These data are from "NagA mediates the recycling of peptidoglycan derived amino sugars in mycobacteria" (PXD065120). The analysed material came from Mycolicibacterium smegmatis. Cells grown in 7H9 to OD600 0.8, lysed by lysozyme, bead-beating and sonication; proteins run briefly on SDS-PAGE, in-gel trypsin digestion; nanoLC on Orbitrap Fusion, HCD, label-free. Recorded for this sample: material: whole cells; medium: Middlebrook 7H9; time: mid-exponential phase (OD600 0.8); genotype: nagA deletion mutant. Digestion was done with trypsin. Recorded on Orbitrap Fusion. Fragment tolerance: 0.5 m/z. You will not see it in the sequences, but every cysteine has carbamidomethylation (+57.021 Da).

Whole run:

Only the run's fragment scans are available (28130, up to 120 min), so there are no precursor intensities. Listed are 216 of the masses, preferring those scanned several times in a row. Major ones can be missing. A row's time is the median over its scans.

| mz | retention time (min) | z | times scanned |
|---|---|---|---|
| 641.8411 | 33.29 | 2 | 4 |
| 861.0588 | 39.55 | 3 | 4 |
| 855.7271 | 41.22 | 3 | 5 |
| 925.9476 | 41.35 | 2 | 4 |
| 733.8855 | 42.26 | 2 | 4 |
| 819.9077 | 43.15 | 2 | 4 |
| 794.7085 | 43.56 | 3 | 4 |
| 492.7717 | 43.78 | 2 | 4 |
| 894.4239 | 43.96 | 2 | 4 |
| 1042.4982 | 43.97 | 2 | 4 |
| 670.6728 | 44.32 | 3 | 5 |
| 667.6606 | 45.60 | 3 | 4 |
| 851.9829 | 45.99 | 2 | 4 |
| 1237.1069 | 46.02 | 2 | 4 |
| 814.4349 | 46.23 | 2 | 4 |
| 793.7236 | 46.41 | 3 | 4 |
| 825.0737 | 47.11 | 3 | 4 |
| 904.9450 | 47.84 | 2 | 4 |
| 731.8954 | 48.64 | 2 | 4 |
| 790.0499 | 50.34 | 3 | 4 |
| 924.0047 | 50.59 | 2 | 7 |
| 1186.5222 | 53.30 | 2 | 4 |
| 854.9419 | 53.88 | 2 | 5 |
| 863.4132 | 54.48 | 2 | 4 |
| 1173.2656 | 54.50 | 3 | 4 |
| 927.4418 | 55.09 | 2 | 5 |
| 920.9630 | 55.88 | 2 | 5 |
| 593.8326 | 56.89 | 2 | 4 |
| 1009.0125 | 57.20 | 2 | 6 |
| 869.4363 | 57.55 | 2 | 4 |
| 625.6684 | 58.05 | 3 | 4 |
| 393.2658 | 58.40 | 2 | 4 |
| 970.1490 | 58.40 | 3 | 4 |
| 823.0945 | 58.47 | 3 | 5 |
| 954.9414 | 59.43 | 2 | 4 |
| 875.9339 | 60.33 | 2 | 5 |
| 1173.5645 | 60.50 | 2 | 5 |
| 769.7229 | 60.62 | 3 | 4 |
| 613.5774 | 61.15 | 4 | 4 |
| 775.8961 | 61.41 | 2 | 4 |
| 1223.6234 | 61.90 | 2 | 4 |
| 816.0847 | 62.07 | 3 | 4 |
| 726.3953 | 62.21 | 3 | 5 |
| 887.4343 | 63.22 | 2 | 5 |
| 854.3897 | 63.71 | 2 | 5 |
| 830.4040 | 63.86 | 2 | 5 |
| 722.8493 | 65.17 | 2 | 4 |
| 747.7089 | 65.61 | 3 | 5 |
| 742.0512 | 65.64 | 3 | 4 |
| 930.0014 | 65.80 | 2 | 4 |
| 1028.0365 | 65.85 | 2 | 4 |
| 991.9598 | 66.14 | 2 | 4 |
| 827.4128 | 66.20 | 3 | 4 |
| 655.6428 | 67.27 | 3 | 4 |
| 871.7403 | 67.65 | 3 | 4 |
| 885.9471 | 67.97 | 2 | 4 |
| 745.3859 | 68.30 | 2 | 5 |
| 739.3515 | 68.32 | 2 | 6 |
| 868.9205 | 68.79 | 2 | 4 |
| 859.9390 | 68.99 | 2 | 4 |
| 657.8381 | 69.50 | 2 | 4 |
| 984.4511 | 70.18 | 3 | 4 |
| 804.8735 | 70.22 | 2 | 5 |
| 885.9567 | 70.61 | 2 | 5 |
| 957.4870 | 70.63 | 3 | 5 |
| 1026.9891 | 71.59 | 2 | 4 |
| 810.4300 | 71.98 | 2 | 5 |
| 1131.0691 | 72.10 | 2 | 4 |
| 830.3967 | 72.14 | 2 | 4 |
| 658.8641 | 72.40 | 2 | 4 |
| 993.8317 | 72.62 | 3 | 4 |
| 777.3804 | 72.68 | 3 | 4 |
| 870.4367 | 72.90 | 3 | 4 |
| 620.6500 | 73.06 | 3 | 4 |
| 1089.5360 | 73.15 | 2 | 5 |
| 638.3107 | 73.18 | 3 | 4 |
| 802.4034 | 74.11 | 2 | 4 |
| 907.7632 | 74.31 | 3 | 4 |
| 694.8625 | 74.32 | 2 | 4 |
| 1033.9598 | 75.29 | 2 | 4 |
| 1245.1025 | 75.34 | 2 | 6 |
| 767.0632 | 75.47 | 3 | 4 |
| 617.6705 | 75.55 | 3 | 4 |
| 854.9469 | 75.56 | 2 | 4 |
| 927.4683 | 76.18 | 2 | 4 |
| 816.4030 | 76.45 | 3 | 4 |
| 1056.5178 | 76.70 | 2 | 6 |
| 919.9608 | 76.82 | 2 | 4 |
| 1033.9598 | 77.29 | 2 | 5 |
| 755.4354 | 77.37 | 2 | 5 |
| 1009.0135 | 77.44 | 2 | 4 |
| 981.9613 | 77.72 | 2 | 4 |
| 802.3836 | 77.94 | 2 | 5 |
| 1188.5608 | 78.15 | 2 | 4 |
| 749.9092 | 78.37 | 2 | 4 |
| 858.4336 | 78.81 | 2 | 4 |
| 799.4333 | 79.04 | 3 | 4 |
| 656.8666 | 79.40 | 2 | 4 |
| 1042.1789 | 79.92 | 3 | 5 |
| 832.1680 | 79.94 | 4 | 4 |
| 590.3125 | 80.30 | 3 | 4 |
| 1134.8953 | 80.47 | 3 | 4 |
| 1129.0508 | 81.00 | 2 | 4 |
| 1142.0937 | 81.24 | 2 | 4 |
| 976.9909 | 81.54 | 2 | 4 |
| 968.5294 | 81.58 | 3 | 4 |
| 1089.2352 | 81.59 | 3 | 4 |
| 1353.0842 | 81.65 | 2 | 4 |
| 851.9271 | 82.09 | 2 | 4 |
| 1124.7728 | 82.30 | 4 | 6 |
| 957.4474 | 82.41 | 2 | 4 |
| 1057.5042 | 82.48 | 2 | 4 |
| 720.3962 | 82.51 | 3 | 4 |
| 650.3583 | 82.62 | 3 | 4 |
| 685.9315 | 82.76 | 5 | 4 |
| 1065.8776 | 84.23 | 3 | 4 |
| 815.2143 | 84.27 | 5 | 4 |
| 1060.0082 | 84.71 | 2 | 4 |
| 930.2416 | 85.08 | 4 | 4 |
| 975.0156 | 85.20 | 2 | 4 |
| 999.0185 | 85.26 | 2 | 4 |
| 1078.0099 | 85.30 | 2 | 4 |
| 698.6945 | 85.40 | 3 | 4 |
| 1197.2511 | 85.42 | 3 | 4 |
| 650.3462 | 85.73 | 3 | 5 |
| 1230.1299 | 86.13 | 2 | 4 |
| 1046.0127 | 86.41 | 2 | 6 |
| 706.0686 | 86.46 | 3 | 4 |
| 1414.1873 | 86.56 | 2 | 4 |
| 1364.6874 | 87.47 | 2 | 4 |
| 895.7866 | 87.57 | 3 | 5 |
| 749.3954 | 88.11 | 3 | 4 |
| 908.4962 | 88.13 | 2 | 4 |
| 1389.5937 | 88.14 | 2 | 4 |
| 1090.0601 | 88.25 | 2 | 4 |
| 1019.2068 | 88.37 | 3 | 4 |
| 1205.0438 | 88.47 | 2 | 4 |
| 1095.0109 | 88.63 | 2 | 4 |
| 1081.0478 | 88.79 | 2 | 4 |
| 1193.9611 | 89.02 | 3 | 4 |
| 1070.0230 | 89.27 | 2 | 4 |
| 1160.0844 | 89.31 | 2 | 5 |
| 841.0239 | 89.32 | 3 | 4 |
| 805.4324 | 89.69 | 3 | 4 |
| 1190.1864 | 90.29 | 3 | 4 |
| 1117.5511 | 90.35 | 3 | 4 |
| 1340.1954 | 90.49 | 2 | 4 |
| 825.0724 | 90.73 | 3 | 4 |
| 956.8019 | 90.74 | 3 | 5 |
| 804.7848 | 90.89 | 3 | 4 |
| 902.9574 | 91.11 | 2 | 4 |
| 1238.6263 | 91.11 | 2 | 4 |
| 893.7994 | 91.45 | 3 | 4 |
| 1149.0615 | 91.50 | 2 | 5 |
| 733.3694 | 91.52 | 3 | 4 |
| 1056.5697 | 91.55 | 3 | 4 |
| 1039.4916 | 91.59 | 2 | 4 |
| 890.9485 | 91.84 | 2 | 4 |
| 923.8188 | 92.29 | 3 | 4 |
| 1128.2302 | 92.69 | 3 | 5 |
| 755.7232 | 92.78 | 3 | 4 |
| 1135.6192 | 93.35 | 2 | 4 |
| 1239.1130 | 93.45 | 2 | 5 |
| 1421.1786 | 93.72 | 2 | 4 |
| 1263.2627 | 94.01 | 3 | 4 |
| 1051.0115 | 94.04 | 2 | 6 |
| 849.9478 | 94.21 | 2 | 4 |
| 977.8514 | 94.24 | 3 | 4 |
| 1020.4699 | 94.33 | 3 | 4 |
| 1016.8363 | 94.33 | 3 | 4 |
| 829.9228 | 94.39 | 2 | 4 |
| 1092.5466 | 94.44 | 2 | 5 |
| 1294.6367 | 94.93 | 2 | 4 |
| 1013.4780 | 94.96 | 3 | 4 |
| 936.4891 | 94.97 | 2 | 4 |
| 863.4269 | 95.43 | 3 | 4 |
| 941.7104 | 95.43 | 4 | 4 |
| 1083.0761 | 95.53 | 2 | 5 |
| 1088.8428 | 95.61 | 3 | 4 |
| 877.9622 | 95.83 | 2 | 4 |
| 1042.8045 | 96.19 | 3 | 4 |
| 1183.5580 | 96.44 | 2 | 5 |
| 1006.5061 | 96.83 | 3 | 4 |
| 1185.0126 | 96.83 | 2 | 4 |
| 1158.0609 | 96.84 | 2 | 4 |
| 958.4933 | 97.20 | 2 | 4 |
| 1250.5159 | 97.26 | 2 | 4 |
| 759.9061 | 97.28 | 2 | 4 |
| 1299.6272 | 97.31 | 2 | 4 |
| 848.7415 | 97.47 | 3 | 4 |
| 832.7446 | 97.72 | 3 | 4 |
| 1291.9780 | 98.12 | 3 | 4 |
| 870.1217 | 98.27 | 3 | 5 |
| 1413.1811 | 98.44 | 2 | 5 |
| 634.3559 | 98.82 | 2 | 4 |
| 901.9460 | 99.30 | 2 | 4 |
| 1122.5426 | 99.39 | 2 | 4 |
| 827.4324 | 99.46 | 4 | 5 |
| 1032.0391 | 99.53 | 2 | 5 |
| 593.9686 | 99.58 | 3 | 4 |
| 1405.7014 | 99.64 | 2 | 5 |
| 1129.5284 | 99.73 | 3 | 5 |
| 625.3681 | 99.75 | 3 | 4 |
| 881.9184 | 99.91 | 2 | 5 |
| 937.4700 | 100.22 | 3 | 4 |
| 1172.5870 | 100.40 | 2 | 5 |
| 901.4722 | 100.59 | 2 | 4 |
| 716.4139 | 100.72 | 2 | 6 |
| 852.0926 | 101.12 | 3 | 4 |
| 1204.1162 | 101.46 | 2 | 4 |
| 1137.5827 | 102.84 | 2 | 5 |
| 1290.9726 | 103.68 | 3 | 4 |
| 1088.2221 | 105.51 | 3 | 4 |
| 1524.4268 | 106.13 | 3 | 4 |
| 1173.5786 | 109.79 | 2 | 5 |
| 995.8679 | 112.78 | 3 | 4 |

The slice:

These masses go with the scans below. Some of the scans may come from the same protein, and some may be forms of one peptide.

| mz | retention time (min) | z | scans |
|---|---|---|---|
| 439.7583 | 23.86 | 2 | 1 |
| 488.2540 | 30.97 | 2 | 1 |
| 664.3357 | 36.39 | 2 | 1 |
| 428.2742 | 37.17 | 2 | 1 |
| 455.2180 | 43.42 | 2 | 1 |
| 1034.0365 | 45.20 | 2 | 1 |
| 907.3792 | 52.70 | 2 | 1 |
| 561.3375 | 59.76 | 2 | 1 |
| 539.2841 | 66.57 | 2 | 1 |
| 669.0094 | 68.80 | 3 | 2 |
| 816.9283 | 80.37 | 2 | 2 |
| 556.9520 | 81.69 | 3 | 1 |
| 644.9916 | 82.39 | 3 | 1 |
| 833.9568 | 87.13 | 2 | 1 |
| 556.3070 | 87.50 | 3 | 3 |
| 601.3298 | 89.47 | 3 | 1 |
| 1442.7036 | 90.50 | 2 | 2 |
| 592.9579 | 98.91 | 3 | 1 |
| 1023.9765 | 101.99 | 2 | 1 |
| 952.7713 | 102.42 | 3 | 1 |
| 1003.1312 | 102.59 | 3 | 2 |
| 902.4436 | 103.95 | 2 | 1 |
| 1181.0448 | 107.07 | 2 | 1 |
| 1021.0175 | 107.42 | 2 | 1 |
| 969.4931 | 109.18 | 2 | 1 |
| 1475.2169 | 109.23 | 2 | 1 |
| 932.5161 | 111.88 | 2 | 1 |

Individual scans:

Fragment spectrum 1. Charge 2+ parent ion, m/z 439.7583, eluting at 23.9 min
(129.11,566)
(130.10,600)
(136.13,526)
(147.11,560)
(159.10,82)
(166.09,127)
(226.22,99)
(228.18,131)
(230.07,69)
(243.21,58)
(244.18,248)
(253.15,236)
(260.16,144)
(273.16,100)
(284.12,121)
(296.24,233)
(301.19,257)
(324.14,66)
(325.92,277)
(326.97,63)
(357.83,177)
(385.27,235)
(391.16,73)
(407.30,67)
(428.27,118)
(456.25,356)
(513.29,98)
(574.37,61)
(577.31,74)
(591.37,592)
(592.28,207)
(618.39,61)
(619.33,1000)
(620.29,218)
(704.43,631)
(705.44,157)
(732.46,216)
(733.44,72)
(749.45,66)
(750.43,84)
Ions assigned: 147.11: y1 +K; 260.16: y2 +L; 385.27: b3 +LRD; 456.25: b4 +A; 619.33: b5 +Y; 732.46: b6 +L; 129.11: y1-H2O; 130.10: y1-NH3; 243.21: y2-NH3; 253.15: b2-NH3; 428.27: a4; 136.13: Imm-Y; 620.29: b5 13C; 733.44: b6 13C
Peptide call: LRDAYLK (good, 95%)
From: Glutathione S-transferase (MSMEG_5695, A0R440)

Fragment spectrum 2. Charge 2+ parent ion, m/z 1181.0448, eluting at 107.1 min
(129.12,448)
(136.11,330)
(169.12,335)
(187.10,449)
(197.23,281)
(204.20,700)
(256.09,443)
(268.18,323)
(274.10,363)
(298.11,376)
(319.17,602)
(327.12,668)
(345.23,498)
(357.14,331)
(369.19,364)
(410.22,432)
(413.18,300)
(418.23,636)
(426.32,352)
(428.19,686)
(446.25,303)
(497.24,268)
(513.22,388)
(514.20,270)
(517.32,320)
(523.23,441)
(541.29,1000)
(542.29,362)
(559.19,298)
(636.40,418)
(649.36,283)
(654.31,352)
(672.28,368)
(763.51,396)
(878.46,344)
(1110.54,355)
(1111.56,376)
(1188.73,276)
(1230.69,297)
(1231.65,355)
Ions assigned: 204.20: y2 +GK; 319.17: y3 +D; 418.23: y4 +V; 517.32: y5 +V; 763.51: y7 +DM; 878.46: y8 +D; 1188.73: y10 +YF; 129.12: y1-H2O; 268.18: b3-NH3; 369.19: b4-NH3; 541.29: b6-NH3; 654.31: b7-NH3; 136.11: Imm-Y; 542.29: b6-NH3 13C
Peptide call: INGTATILSDADYFDDMVVDGK via the M+1 peak (good, 90%)
From: Phosphohydrolase (MSMEG_1061, A0QRB9)

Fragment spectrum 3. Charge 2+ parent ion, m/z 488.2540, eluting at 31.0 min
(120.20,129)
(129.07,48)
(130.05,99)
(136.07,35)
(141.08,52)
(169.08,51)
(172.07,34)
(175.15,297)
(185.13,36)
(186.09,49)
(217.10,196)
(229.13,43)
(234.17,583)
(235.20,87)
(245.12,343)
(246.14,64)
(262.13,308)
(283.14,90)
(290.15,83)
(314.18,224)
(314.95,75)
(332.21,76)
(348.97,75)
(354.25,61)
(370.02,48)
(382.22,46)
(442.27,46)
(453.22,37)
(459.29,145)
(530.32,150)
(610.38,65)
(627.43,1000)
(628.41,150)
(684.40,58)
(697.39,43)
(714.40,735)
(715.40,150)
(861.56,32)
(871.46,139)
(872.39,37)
Ions assigned: 175.15: y1 +R; 246.14: y2 +A; 459.29: y4 +NV; 530.32: y5 +A; 627.43: y6 +P; 314.18: y6++; 714.40: y7 +S; 861.56: y8 +F; 262.13: b2 +NF; 229.13: y2-NH3; 442.27: y4-NH3; 610.38: y6-NH3; 697.39: y7-NH3; 245.12: b2-NH3; 332.21: b3-NH3; 234.17: a2; 120.20: Imm-F; 628.41: y6 13C; 715.40: y7 13C
Peptide call: NFSPANVAR (firm, 99%)
From: Xylulose kinase (xylB, I7G1I7)

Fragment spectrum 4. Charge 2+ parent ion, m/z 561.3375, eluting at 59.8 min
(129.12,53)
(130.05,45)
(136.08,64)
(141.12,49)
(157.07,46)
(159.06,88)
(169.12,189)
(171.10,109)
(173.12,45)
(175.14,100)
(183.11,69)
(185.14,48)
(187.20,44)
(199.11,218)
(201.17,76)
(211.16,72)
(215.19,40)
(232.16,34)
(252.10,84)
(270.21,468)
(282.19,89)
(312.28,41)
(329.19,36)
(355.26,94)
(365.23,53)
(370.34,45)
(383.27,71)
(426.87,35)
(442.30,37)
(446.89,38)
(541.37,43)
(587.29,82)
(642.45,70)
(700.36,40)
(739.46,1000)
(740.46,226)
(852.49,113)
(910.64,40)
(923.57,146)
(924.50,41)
Ions assigned: 175.14: y1 +R; 329.19: y3 +GP; 442.30: y4 +L; 541.37: y5 +V; 642.45: y6 +T; 739.46: y7 +P; 370.34: y7++; 852.49: y8 +L; 426.87: y8++; 923.57: y9 +A; 199.11: b2 +TP; 270.21: b3 +A; 383.27: b4 +L; 157.07: y1-H2O; 252.10: b3-H2O; 365.23: b4-H2O; 171.10: a2; 355.26: a4; 740.46: y7 13C; 924.50: y9 13C
Peptide call: TPALPTVLGPR (firm, 99%)
From: Xylulose kinase (xylB, I7G1I7)

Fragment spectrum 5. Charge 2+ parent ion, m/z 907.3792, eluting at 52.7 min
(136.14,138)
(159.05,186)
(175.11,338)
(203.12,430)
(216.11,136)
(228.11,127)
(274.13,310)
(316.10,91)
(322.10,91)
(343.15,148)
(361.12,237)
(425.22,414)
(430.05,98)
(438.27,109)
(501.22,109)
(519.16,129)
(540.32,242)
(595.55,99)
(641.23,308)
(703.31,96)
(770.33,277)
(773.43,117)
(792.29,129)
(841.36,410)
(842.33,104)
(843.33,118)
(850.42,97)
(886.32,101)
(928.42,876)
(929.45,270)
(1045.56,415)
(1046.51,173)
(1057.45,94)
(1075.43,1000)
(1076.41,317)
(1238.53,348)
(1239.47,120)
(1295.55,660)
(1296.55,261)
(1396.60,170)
Ions assigned: 425.22: y3 +SYR; 540.32: y4 +D; 641.23: y5 +T; 770.33: y6 +E; 841.36: y7 +A; 928.42: y8 +S; 1075.43: y9 +F; 1238.53: y10 +Y; 1295.55: y11 +G; 1396.60: y12 +T; 203.12: b2 +SD; 274.13: b3 +A; 361.12: b4 +S; 519.16: b6 +GT; 886.32: b9 +GYF; 1057.45: y9-H2O; 343.15: b4-H2O; 501.22: b6-H2O; 175.11: y1 or a2; 136.14: Imm-Y; 842.33: y7 13C; 929.45: y8 13C; 1076.41: y9 13C; 1239.47: y10 13C; 1296.55: y11 13C
Peptide call: SDASGTGYFSAETDSYR (firm, 99%)
From: Xylulose kinase (xylB, I7G1I7)

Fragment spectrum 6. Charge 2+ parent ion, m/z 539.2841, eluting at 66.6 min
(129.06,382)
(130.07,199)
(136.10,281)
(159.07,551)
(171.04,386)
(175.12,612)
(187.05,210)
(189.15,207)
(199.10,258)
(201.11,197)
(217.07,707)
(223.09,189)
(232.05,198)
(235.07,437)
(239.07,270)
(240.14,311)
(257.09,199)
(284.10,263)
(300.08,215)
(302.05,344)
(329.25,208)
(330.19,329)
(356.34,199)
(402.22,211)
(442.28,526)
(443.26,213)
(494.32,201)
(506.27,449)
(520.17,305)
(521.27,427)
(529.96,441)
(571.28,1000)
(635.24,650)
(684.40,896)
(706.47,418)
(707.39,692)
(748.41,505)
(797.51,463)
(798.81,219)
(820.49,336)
Ions assigned: 175.12: y1 +R; 506.27: y4 +LAM(ox); 635.24: y5 +E; 748.41: y6 +L; 217.07: b2 +TD; 330.19: b3 +L; 443.26: b4 +L; 199.10: b2-H2O; 189.15: a2; 302.05: a3; 529.96: prec-H2O++
Peptide call: TDLLELAM(ox)R (firm, 99%)
From: Xylulose kinase (xylB, I7G1I7)

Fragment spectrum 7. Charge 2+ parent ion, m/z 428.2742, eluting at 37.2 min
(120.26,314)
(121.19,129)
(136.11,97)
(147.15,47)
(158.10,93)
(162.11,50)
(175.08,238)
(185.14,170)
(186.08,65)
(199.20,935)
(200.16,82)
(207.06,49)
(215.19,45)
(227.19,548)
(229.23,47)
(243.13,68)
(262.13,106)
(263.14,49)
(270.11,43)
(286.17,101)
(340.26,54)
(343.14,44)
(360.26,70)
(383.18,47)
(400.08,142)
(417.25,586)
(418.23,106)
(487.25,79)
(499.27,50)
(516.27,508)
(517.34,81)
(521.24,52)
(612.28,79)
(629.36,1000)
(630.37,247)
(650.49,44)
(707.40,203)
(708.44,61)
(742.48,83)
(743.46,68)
Ions assigned: 175.08: y1 +R; 360.26: y4 +GGA; 417.25: y5 +G; 516.27: y6 +V; 629.36: y7 +L; 742.48: y8 +I; 227.19: b2 +II; 340.26: b3 +L; 158.10: y1-NH3; 229.23: y2-NH3; 286.17: y3-NH3; 343.14: y4-NH3; 499.27: y6-NH3; 612.28: y7-NH3; 199.20: a2; 418.23: y5 13C; 517.34: y6 13C; 630.37: y7 13C
Peptide call: IILVGGGAR (firm, 99%)
From: Xylulose kinase (xylB, I7G1I7)

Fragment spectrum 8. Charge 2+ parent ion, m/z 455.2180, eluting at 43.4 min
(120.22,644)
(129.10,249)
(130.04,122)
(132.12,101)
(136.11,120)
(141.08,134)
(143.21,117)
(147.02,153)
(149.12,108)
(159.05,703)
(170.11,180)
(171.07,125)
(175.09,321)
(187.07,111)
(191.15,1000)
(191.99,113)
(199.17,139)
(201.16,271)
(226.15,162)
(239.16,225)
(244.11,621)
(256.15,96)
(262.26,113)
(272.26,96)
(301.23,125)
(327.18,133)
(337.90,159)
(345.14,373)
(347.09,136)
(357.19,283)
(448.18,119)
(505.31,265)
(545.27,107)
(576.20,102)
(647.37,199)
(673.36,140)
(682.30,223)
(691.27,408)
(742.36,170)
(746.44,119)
Ions assigned: 147.02: y1 +K; 244.11: y2 +P; 345.14: y3 +T; 505.31: y4 +C; 691.27: y5 +W; 129.10: y1-H2O; 226.15: y2-H2O; 327.18: y3-H2O; 191.15: a2; 120.22: Imm-F; 159.05: Imm-W
Peptide call: AFWCTPK (firm, 99%)
From: NUDIX hydrolase (MSMEI_1017, I7FIX8)

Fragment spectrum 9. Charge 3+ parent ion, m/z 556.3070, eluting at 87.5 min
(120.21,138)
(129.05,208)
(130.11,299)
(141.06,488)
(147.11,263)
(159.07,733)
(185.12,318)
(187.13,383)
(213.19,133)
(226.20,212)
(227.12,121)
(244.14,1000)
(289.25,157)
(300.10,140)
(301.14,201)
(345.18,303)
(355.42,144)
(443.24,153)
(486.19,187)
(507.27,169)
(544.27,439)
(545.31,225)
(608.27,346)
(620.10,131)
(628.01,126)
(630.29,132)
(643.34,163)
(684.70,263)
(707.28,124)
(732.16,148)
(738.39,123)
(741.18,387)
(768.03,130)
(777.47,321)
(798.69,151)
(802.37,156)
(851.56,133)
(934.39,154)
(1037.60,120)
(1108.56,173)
Ions assigned: 147.11: y1 +K; 244.14: y2 +P; 345.18: y3 +T; 630.29: y5 +WV; 628.01: y10++; 684.70: y11++ +L; 741.18: y12++ +L; 798.69: y13++ +D; 187.13: b2 +AD; 300.10: b3 +L; 1037.60: b9; 129.05: y1-H2O; 130.11: y1-NH3; 226.20: y2-H2O; 159.07: Imm-W
Peptide call: ADLLRPWANWVTPK (firm, 99%)
From: NUDIX hydrolase (MSMEI_1017, I7FIX8)

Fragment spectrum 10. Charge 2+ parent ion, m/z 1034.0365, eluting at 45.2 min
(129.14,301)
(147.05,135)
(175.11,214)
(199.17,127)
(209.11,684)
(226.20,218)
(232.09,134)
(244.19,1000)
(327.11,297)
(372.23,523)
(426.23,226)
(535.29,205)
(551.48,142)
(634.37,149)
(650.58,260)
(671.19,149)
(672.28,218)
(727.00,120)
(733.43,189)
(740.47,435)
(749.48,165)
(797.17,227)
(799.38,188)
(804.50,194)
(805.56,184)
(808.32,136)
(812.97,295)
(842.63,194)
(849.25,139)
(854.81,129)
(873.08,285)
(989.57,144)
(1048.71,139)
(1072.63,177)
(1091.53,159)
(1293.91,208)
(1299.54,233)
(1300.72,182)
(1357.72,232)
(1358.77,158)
Ions assigned: 147.05: y1 +K; 244.19: y2 +P; 209.11: b2 +AH; 372.23: b3 +Y; 535.29: b4 +Y; 634.37: b5 +V; 733.43: b6 +V; 1072.63: b9 +HSD; 1299.54: b11 +IN; 650.58: b11++; 749.48: b13++ +PT; 129.14: y1-H2O; 226.20: y2-H2O; 989.57: y17-H2O++; 740.47: b13-H2O++; 1300.72: b11 13C
Peptide call: AHYYVVHSDINPTQVVPK (firm, 99%)
From: Glutathione S-transferase (MSMEG_5695, A0R440)

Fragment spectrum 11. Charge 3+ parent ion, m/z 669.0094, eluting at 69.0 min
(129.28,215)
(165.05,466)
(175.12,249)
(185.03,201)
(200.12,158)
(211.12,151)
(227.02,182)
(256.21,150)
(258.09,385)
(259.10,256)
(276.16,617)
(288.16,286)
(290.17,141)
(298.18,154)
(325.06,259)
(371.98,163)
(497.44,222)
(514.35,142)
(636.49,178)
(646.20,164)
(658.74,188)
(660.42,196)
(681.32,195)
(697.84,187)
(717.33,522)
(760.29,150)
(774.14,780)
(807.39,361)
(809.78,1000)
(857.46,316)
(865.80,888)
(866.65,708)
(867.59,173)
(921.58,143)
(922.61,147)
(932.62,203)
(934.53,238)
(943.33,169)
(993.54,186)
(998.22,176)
Ions assigned: 276.16: y2 +EK; 660.42: y5 +LRD; 807.39: y6 +F; 922.61: y7 +D; 993.54: y8 +A; 497.44: y8++; 256.21: b3 +AAL; 865.80: b16++
Peptide call: AALANHSLSFADFLRDEK (good, 90%)
From: NUDIX hydrolase (MSMEI_1017, I7FIX8)

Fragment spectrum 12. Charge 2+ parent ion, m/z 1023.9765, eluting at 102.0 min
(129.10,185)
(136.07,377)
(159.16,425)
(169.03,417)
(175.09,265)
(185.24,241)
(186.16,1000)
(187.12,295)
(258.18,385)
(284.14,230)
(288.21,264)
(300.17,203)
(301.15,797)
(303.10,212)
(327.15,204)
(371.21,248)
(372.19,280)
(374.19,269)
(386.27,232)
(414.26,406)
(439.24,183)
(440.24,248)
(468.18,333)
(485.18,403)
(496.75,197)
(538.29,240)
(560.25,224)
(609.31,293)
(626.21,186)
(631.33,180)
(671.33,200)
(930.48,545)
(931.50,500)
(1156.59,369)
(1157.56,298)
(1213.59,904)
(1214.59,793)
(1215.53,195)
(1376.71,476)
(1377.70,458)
Ions assigned: 175.09: y1 +R; 303.10: y2 +Q; 374.19: y3 +A; 560.25: y4 +W; 930.48: y7 +PSW; 1156.59: y9 +PE; 1213.59: y10 +G; 1376.71: y11 +Y; 186.16: b2 +NA; 301.15: b3 +D; 414.26: b4 +I; 485.18: b5 +A; 671.33: b6 +W; 169.03: b2-NH3; 284.14: b3-NH3; 468.18: b5-NH3; 386.27: a4; 136.07: Imm-Y; 159.16: Imm-W; 1157.56: y9 13C; 1377.70: y11 13C
Peptide call: NADIAWYGPEPSWWAQR (firm, 99%)
From: NUDIX hydrolase (MSMEI_1017, I7FIX8)

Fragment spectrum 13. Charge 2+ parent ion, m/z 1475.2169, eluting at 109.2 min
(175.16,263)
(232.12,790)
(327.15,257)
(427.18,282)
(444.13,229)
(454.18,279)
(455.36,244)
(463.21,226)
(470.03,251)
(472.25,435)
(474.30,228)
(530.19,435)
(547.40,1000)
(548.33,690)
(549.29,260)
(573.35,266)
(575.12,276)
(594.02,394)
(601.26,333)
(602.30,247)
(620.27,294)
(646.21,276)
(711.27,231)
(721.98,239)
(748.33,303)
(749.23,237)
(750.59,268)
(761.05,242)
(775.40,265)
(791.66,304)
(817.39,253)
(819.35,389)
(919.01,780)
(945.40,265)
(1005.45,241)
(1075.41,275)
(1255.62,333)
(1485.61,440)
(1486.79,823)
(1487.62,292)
Ions assigned: 175.16: y1 +R; 232.12: y2 +G; 547.40: y5 +SLD; 775.40: y7 +LD; 1485.61: y13; 472.25: b5; 748.33: b7 +FE; 819.35: b8 +A; 454.18: b5-H2O; 601.26: b6-H2O; 444.13: a5
Peptide call: AGLDDFEAGNTFLLPPTWTQLDSLDGR (good, 90%)
From: NUDIX hydrolase (MSMEI_1017, I7FIX8)

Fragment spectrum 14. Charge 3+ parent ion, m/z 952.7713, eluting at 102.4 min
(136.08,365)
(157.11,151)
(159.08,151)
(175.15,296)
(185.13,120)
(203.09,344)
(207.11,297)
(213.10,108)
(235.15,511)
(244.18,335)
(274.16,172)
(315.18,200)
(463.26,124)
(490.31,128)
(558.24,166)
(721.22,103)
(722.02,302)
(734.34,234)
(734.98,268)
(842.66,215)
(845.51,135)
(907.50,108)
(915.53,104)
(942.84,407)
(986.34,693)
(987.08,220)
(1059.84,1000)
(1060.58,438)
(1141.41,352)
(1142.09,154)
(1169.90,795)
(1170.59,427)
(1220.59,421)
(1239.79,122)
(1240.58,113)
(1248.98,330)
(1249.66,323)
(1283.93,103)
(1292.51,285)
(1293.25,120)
Ions assigned: 175.15: y1 +R; 490.31: y4 +LAM; 845.51: y7 +LLE; 734.34: y12++; 842.66: y14++ +TD; 942.84: y16++ +AE; 986.34: y17++ +S; 1059.84: y18++ +F; 1141.41: y19++ +Y; 1169.90: y20++ +G; 1248.98: y22++ +GT; 1292.51: y23++ +S; 203.09: b2 +SD; 274.16: b3 +A; 157.11: y1-H2O; 1239.79: y22-H2O++; 185.13: b2-H2O; 558.24: b7-H2O; 721.22: b8-H2O; 136.08: Imm-Y
Peptide call: SDASGTGYFSAETDSYRTDLLELAMR (firm, 99%)
From: Xylulose kinase (xylB, I7G1I7)

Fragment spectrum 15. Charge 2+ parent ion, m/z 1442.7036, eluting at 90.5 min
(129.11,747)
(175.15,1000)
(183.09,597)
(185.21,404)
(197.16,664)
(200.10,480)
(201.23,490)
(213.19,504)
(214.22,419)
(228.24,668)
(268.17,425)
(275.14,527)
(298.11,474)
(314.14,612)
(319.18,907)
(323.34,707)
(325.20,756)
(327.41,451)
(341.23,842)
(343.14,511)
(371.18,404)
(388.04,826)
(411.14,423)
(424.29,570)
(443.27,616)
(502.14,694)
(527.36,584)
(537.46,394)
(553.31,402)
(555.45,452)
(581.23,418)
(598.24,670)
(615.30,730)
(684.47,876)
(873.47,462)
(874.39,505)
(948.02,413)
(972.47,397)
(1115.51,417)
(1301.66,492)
Ions assigned: 175.15: y1 +R; 319.18: y3 +SG; 581.23: y5 +FD; 873.47: y7 +EY; 1115.51: y9 +EI; 1301.66: y10 +W; 341.23: b3 +KIV; 555.45: b5 +TI; 684.47: b6 +E; 323.34: b3-H2O; 424.29: b4-H2O; 537.46: b5-H2O
Peptide call: KIVTIEPSLSTEGNNWEIEYFDSGR (good, 90%)
From: NUDIX hydrolase (MSMEI_1017, I7FIX8)

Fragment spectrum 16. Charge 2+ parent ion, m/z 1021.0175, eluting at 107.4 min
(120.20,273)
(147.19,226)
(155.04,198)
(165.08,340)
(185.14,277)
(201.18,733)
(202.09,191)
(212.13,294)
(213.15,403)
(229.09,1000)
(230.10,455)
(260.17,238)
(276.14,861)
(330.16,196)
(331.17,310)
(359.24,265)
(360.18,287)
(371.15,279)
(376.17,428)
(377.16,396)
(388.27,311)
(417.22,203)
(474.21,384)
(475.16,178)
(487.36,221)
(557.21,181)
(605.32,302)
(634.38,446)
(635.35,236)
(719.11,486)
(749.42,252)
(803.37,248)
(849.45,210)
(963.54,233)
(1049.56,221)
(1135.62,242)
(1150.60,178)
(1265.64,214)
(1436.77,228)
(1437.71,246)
Ions assigned: 147.19: y1 +K; 260.17: y2 +I; 388.27: y3 +Q; 487.36: y4 +V; 634.38: y5 +F; 749.42: y6 +D; 1135.62: y10; 1436.77: y13 +PGF; 719.11: y13++; 229.09: b2 +DL; 376.17: b3 +F; 605.32: b5 +QT; 371.15: y3-NH3; 1265.64: y11-NH3; 212.13: b2-NH3; 201.18: a2; 120.20: Imm-F; 635.35: y5 13C; 1437.71: y13 13C
Peptide call: DLFQTPGFGDTIDFVQIK (firm, 99%)
From: Glutathione S-transferase (MSMEG_5695, A0R440)

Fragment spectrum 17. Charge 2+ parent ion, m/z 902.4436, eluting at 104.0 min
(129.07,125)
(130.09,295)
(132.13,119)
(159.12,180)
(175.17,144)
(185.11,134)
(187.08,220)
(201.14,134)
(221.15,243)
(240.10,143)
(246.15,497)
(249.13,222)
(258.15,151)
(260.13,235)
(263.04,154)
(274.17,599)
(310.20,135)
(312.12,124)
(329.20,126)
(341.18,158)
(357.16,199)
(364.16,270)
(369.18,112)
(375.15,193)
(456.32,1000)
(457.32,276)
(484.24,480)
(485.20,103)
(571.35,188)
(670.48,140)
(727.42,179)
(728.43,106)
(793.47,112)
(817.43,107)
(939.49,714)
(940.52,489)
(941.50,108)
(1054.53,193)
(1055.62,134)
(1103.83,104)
Ions assigned: 260.13: y2 +LK; 456.32: y4 +PV; 571.35: y5 +D; 670.48: y6 +V; 727.42: y7 +G; 939.49: y9 +PD; 1054.53: y10 +D; 274.17: b2 +SW; 375.15: b3 +T; 129.07: y1-H2O; 130.09: y1-NH3; 341.18: y3-H2O; 357.16: b3-H2O; 246.15: a2; 159.12: Imm-W; 457.32: y4 13C; 728.43: y7 13C; 940.52: y9 13C; 1055.62: y10 13C
Peptide call: SWTFDLDPDGVDPVLK (firm, 99%)
From: Glutathione S-transferase (MSMEG_5695, A0R440)

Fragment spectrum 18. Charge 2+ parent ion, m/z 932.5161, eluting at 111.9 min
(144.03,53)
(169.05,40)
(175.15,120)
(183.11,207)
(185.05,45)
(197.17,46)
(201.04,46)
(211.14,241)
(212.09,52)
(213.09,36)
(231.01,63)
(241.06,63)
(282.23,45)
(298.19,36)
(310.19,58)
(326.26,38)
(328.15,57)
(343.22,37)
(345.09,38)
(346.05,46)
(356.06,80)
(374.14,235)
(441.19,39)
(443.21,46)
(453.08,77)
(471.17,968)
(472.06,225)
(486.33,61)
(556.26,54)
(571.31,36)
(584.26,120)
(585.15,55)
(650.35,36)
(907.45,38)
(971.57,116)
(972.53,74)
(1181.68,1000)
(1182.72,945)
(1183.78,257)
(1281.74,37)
Ions assigned: 175.15: y1 +R; 971.57: y9; 486.33: y9++; 1181.68: y11 +PL; 144.03: b1 +(ac)-T; 374.14: b3 +DD; 471.17: b4 +P; 584.26: b5 +L; 241.06: b2-H2O; 356.06: b3-H2O; 453.08: b4-H2O; 231.01: a2; 346.05: a3; 443.21: a4; 556.26: a5; 472.06: b4 13C; 585.15: b5 13C
Peptide call: (ac)-TDDPLVPLPAATVMLIR (good, 90%)
From: NUDIX hydrolase (MSMEI_1017, I7FIX8)

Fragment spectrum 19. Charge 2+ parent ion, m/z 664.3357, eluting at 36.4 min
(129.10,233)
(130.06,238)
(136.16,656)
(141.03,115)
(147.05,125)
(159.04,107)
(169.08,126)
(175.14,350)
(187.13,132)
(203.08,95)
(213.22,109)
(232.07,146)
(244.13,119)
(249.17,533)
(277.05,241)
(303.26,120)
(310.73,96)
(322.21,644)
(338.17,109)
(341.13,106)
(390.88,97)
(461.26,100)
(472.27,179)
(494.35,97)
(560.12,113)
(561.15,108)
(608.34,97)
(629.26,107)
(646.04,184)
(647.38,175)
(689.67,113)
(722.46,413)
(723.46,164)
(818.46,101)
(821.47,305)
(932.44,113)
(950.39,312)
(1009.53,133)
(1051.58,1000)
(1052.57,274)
Ions assigned: 175.14: y1 +R; 338.17: y2 +Y; 494.35: y4 +GV; 608.34: y5 +N; 722.46: y6 +N; 821.47: y7 +V; 950.39: y8 +E; 1051.58: y9 +T; 277.05: b2 +IY; 932.44: y8-H2O; 249.17: a2; 136.16: Imm-Y; 723.46: y6 13C; 1052.57: y9 13C
Peptide call: IYTEVNNGVYR (firm, 99%)
From: Glutathione S-transferase (MSMEG_5695, A0R440)

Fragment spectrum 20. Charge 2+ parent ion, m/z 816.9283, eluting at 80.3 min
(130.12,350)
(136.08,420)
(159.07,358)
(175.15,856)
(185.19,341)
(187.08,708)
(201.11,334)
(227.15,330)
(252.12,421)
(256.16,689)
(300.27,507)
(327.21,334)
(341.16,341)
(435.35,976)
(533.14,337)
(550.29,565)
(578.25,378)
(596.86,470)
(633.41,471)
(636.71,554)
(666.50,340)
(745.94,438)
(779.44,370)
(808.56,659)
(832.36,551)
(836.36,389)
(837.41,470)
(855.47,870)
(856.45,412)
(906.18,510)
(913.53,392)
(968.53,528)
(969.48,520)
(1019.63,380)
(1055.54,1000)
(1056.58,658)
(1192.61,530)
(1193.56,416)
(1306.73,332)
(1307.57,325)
Against scan 11, the neutral mass is about 372.16 Da lighter. Shared peaks include that scan's b3. Moved by the same mass: scan 11's y6 to 435.35 (y3 here), y7 to 550.29 (y4 here).
Ions assigned: 175.15: y1 +R; 435.35: y3 +FL; 550.29: y4 +D; 855.47: y7 +SFA; 968.53: y8 +L; 1055.54: y9 +S; 1192.61: y10 +H; 596.86: y10++; 1306.73: y11 +N; 745.94: y13++ +LA; 256.16: b3 +AAL; 327.21: b4 +A; 578.25: b6 +NH; 856.45: y7 13C; 1056.58: y9 13C; 1193.56: y10 13C; 1307.57: y11 13C
Peptide call: AALANHSLSFADFLR (firm, 99%)
From: NUDIX hydrolase (MSMEI_1017, I7FIX8)

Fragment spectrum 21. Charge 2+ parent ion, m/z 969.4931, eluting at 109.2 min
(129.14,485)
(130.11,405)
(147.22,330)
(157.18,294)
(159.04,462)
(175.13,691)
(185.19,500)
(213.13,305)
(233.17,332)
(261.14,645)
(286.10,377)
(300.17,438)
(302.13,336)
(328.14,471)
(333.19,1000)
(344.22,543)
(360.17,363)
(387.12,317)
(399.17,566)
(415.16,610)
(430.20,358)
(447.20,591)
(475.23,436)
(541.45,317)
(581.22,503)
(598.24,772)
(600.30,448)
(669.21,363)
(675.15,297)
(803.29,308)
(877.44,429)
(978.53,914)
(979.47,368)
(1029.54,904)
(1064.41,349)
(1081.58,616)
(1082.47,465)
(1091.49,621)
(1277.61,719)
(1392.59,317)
Ions assigned: 175.13: y1 +R; 475.23: y4 +ATQ; 877.44: y7 +ECL; 978.53: y8 +T; 1091.49: y9 +L; 1277.61: y10 +W; 1392.59: y11 +D; 261.14: b2 +LF; 157.18: y1-H2O; 344.22: b3-H2O; 415.16: b4-H2O; 233.17: a2; 159.04: Imm-W; 979.47: y8 13C
Peptide call: LFTALDWLTECLATQR (firm, 99%)
From: Glutathione S-transferase (MSMEG_5695, A0R440)

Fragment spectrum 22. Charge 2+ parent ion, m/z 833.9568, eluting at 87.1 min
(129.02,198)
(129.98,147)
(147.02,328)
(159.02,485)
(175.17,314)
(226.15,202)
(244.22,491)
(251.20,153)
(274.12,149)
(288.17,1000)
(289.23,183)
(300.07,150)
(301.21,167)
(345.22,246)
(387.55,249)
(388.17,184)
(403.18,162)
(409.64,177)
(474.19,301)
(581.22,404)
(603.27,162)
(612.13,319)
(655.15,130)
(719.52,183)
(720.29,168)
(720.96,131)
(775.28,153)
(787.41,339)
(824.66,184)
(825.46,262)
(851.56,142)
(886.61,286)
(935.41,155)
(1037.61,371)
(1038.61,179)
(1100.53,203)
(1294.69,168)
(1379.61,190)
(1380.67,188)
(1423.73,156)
The same neutral mass as scan 9, at another charge and at about the same time. The peaks in common include that scan's b3, b9, y1, y2 and y3.
Ions assigned: 147.02: y1 +K; 244.22: y2 +P; 345.22: y3 +T; 300.07: b3 +ADL; 1037.61: b9; 1423.73: b12 +WVT; 129.02: y1-H2O; 226.15: y2-H2O; 1294.69: a11; 1038.61: b9 13C
Peptide call: ADLLRPWANWVTPK (good, 90%)
From: NUDIX hydrolase (MSMEI_1017, I7FIX8)

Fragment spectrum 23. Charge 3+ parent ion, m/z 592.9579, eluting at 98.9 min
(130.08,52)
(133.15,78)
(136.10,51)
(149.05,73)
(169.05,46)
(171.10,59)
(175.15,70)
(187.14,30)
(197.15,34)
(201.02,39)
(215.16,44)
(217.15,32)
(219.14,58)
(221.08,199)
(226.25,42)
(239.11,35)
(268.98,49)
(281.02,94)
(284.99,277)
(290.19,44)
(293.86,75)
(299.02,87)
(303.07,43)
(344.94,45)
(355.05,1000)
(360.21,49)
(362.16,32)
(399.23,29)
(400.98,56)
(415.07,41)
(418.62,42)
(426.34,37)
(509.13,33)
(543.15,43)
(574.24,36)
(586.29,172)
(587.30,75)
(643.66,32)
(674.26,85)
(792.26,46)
Ions assigned: 175.15: y1 +R; 303.07: y2 +Q; 360.21: y3 +G; 586.29: y5 +PE; 543.15: b4; 362.16: b3-H2O; 284.99: y2-H2O or y5-H2O++; 587.30: y5 13C
Peptide call: YDTYFFVAALPEGQR (good, 90%)
From: NUDIX hydrolase (MSMEI_1017, I7FIX8)

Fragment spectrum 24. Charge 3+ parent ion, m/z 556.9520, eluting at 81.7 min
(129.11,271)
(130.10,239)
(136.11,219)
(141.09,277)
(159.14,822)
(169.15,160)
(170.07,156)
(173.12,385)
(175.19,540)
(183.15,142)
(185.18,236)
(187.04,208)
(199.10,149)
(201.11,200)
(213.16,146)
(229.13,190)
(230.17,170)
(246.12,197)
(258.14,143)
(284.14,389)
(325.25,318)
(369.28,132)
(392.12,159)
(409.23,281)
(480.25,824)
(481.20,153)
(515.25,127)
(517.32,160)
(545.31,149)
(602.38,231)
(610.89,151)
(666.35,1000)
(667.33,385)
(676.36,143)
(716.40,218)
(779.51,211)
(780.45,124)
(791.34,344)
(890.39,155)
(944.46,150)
Ions assigned: 175.19: y1 +R; 246.12: y2 +A; 409.23: y3 +Y; 480.25: y4 +A; 666.35: y5 +W; 779.51: y6 +L; 545.31: b5; 676.36: b6 +M; 890.39: b8 +DV; 229.13: y2-NH3; 199.10: b2-NH3; 517.32: a5; 791.34: b7 or y13++; 136.11: Imm-Y; 159.14: Imm-W; 481.20: y4 13C; 667.33: y5 13C; 780.45: y6 13C
Peptide call: SKLSEMDVLWAYAR (firm, 99%)
From: Glutathione S-transferase (MSMEG_5695, A0R440)

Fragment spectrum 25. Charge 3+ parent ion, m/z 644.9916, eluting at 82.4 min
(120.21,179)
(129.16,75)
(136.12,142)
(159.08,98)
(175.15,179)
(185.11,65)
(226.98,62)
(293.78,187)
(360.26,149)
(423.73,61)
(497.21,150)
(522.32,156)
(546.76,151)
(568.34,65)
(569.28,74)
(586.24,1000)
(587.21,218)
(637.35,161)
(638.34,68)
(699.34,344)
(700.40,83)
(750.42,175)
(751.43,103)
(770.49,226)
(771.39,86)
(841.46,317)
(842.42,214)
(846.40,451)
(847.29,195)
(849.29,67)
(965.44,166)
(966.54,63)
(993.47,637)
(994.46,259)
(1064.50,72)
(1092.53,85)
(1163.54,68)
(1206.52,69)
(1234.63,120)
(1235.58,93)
Against scan 23, the neutral mass is about 156.10 Da heavier. Recurring here: scan 23's y1, y3 and y5.
Ions assigned: 175.15: y1 +R; 360.26: y3 +GQ; 586.24: y5 +PE; 293.78: y5++; 770.49: y7 +AL; 841.46: y8 +A; 846.40: b6; 423.73: b6++; 993.47: b7 +F; 497.21: b7++; 1092.53: b8 +V; 546.76: b8++; 1163.54: b9 +A; 568.34: y5-H2O; 569.28: y5-NH3; 129.16: a1; 965.44: a7; 1064.50: a8; 1234.63: y11 or b10; 120.21: Imm-F; 136.12: Imm-Y; 587.21: y5 13C; 771.39: y7 13C; 842.42: y8 13C; 847.29: b6 13C; 994.46: b7 13C
Peptide call: RYDTYFFVAALPEGQR (firm, 99%)
From: NUDIX hydrolase (MSMEI_1017, I7FIX8)

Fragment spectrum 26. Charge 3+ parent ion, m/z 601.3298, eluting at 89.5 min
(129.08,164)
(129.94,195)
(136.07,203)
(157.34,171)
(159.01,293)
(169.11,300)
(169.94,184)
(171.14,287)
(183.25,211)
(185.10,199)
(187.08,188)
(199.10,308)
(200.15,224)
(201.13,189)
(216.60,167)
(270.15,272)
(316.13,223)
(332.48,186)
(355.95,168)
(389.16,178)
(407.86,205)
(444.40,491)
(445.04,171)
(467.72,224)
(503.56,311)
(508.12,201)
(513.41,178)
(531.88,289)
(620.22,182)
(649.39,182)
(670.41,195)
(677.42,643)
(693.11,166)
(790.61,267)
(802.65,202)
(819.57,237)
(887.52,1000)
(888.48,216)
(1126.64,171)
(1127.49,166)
Ions assigned: 790.61: y8; 887.52: y9 +P; 444.40: y9++; 802.65: y15++; 199.10: b2 +TP; 270.15: b3 +A; 171.14: a2; 649.39: a6; 620.22: y12++ or y6; 677.42: y7 or b6; 888.48: y9 13C
Peptide call: TPAFFLTHPLGVAAFGR (good, 90%)
From: Major membrane protein I (MMP-I) (MSMEI_4424, I7FQA7)

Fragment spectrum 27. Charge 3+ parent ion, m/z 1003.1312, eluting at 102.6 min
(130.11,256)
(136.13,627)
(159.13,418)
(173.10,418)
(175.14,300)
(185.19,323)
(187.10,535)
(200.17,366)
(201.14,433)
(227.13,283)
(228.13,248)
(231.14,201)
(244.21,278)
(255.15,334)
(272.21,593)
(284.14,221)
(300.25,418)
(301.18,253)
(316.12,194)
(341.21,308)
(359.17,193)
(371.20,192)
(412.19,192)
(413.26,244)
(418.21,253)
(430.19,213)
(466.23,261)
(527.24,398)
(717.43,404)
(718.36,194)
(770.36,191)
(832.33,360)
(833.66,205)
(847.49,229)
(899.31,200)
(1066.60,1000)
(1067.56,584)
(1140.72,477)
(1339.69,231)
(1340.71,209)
Ions assigned: 175.14: y1 +R; 418.21: y3 +GW; 717.43: y5 +WL; 359.17: y5++; 832.33: y6 +D; 1066.60: y8 +PH; 1339.69: y10 +CL; 300.25: b2 +WL; 371.20: b3 +A; 272.21: a2; 159.13: Imm-W; 718.36: y5 13C; 1067.56: y8 13C; 1340.71: y10 13C
Peptide call: WLADNEPENADATAAVCLPHDWLGWR (good, 90%)
From: Xylulose kinase (xylB, I7G1I7)

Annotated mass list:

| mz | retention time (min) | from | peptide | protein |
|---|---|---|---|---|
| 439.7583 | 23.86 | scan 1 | LRDAYLK | Glutathione S-transferase (A0R440) |
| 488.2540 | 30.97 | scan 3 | NFSPANVAR | xylB |
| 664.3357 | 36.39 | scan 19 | IYTEVNNGVYR | Glutathione S-transferase (A0R440) |
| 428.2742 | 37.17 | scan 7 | IILVGGGAR | xylB |
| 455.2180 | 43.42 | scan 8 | AFWCTPK | NUDIX hydrolase (I7FIX8) |
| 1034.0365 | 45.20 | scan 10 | AHYYVVHSDINPTQVVPK | Glutathione S-transferase (A0R440) |
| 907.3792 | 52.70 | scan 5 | SDASGTGYFSAETDSYR | xylB |
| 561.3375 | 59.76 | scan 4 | TPALPTVLGPR | xylB |
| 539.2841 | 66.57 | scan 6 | TDLLELAM(ox)R | xylB |
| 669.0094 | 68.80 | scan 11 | AALANHSLSFADFLRDEK | NUDIX hydrolase (I7FIX8) |
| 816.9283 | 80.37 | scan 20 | AALANHSLSFADFLR | NUDIX hydrolase (I7FIX8) |
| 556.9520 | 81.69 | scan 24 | SKLSEMDVLWAYAR | Glutathione S-transferase (A0R440) |
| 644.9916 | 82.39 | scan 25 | RYDTYFFVAALPEGQR | NUDIX hydrolase (I7FIX8) |
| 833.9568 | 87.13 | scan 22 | ADLLRPWANWVTPK | NUDIX hydrolase (I7FIX8) |
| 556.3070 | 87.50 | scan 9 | ADLLRPWANWVTPK | NUDIX hydrolase (I7FIX8) |
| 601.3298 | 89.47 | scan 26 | TPAFFLTHPLGVAAFGR | Major membrane protein I (MMP-I) (I7FQA7) |
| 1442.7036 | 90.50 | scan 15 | KIVTIEPSLSTEGNNWEIEYFDSGR | NUDIX hydrolase (I7FIX8) |
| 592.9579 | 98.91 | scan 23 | YDTYFFVAALPEGQR | NUDIX hydrolase (I7FIX8) |
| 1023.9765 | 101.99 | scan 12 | NADIAWYGPEPSWWAQR | NUDIX hydrolase (I7FIX8) |
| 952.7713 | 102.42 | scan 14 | SDASGTGYFSAETDSYRTDLLELAMR | xylB |
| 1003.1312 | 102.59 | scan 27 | WLADNEPENADATAAVCLPHDWLGWR | xylB |
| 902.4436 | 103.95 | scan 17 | SWTFDLDPDGVDPVLK | Glutathione S-transferase (A0R440) |
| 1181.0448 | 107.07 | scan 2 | INGTATILSDADYFDDMVVDGK via the M+1 peak | Phosphohydrolase (A0QRB9) |
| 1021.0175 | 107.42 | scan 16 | DLFQTPGFGDTIDFVQIK | Glutathione S-transferase (A0R440) |
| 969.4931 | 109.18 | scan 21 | LFTALDWLTECLATQR | Glutathione S-transferase (A0R440) |
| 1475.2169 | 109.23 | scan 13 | AGLDDFEAGNTFLLPPTWTQLDSLDGR | NUDIX hydrolase (I7FIX8) |
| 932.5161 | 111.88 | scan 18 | (ac)-TDDPLVPLPAATVMLIR | NUDIX hydrolase (I7FIX8) |

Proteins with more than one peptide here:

- Scans 1, 10, 16, 17, 19, 21 and 24: 7 peptides of Glutathione S-transferase (MSMEG_5695, A0R440). These scans cover residues 83-98, 102-108, 173-183, 200-215 and 249-298 of its 341 residues.
- Scans 3, 4, 5, 6, 7, 14 and 27: 7 peptides of Xylulose kinase (xylB, I7G1I7). These scans cover residues 131-156, 171-196, 199-209, 346-354 and 381-389 of its 465 residues.
- Scans 8, 9, 11, 12, 13, 15, 18, 20, 22, 23 and 25: 10 peptides of NUDIX hydrolase (MSMEI_1017, I7FIX8). These scans cover residues 2-18, 59-75, 126-143, 148-161, 167-182, 193-226 and 237-261 of its 273 residues.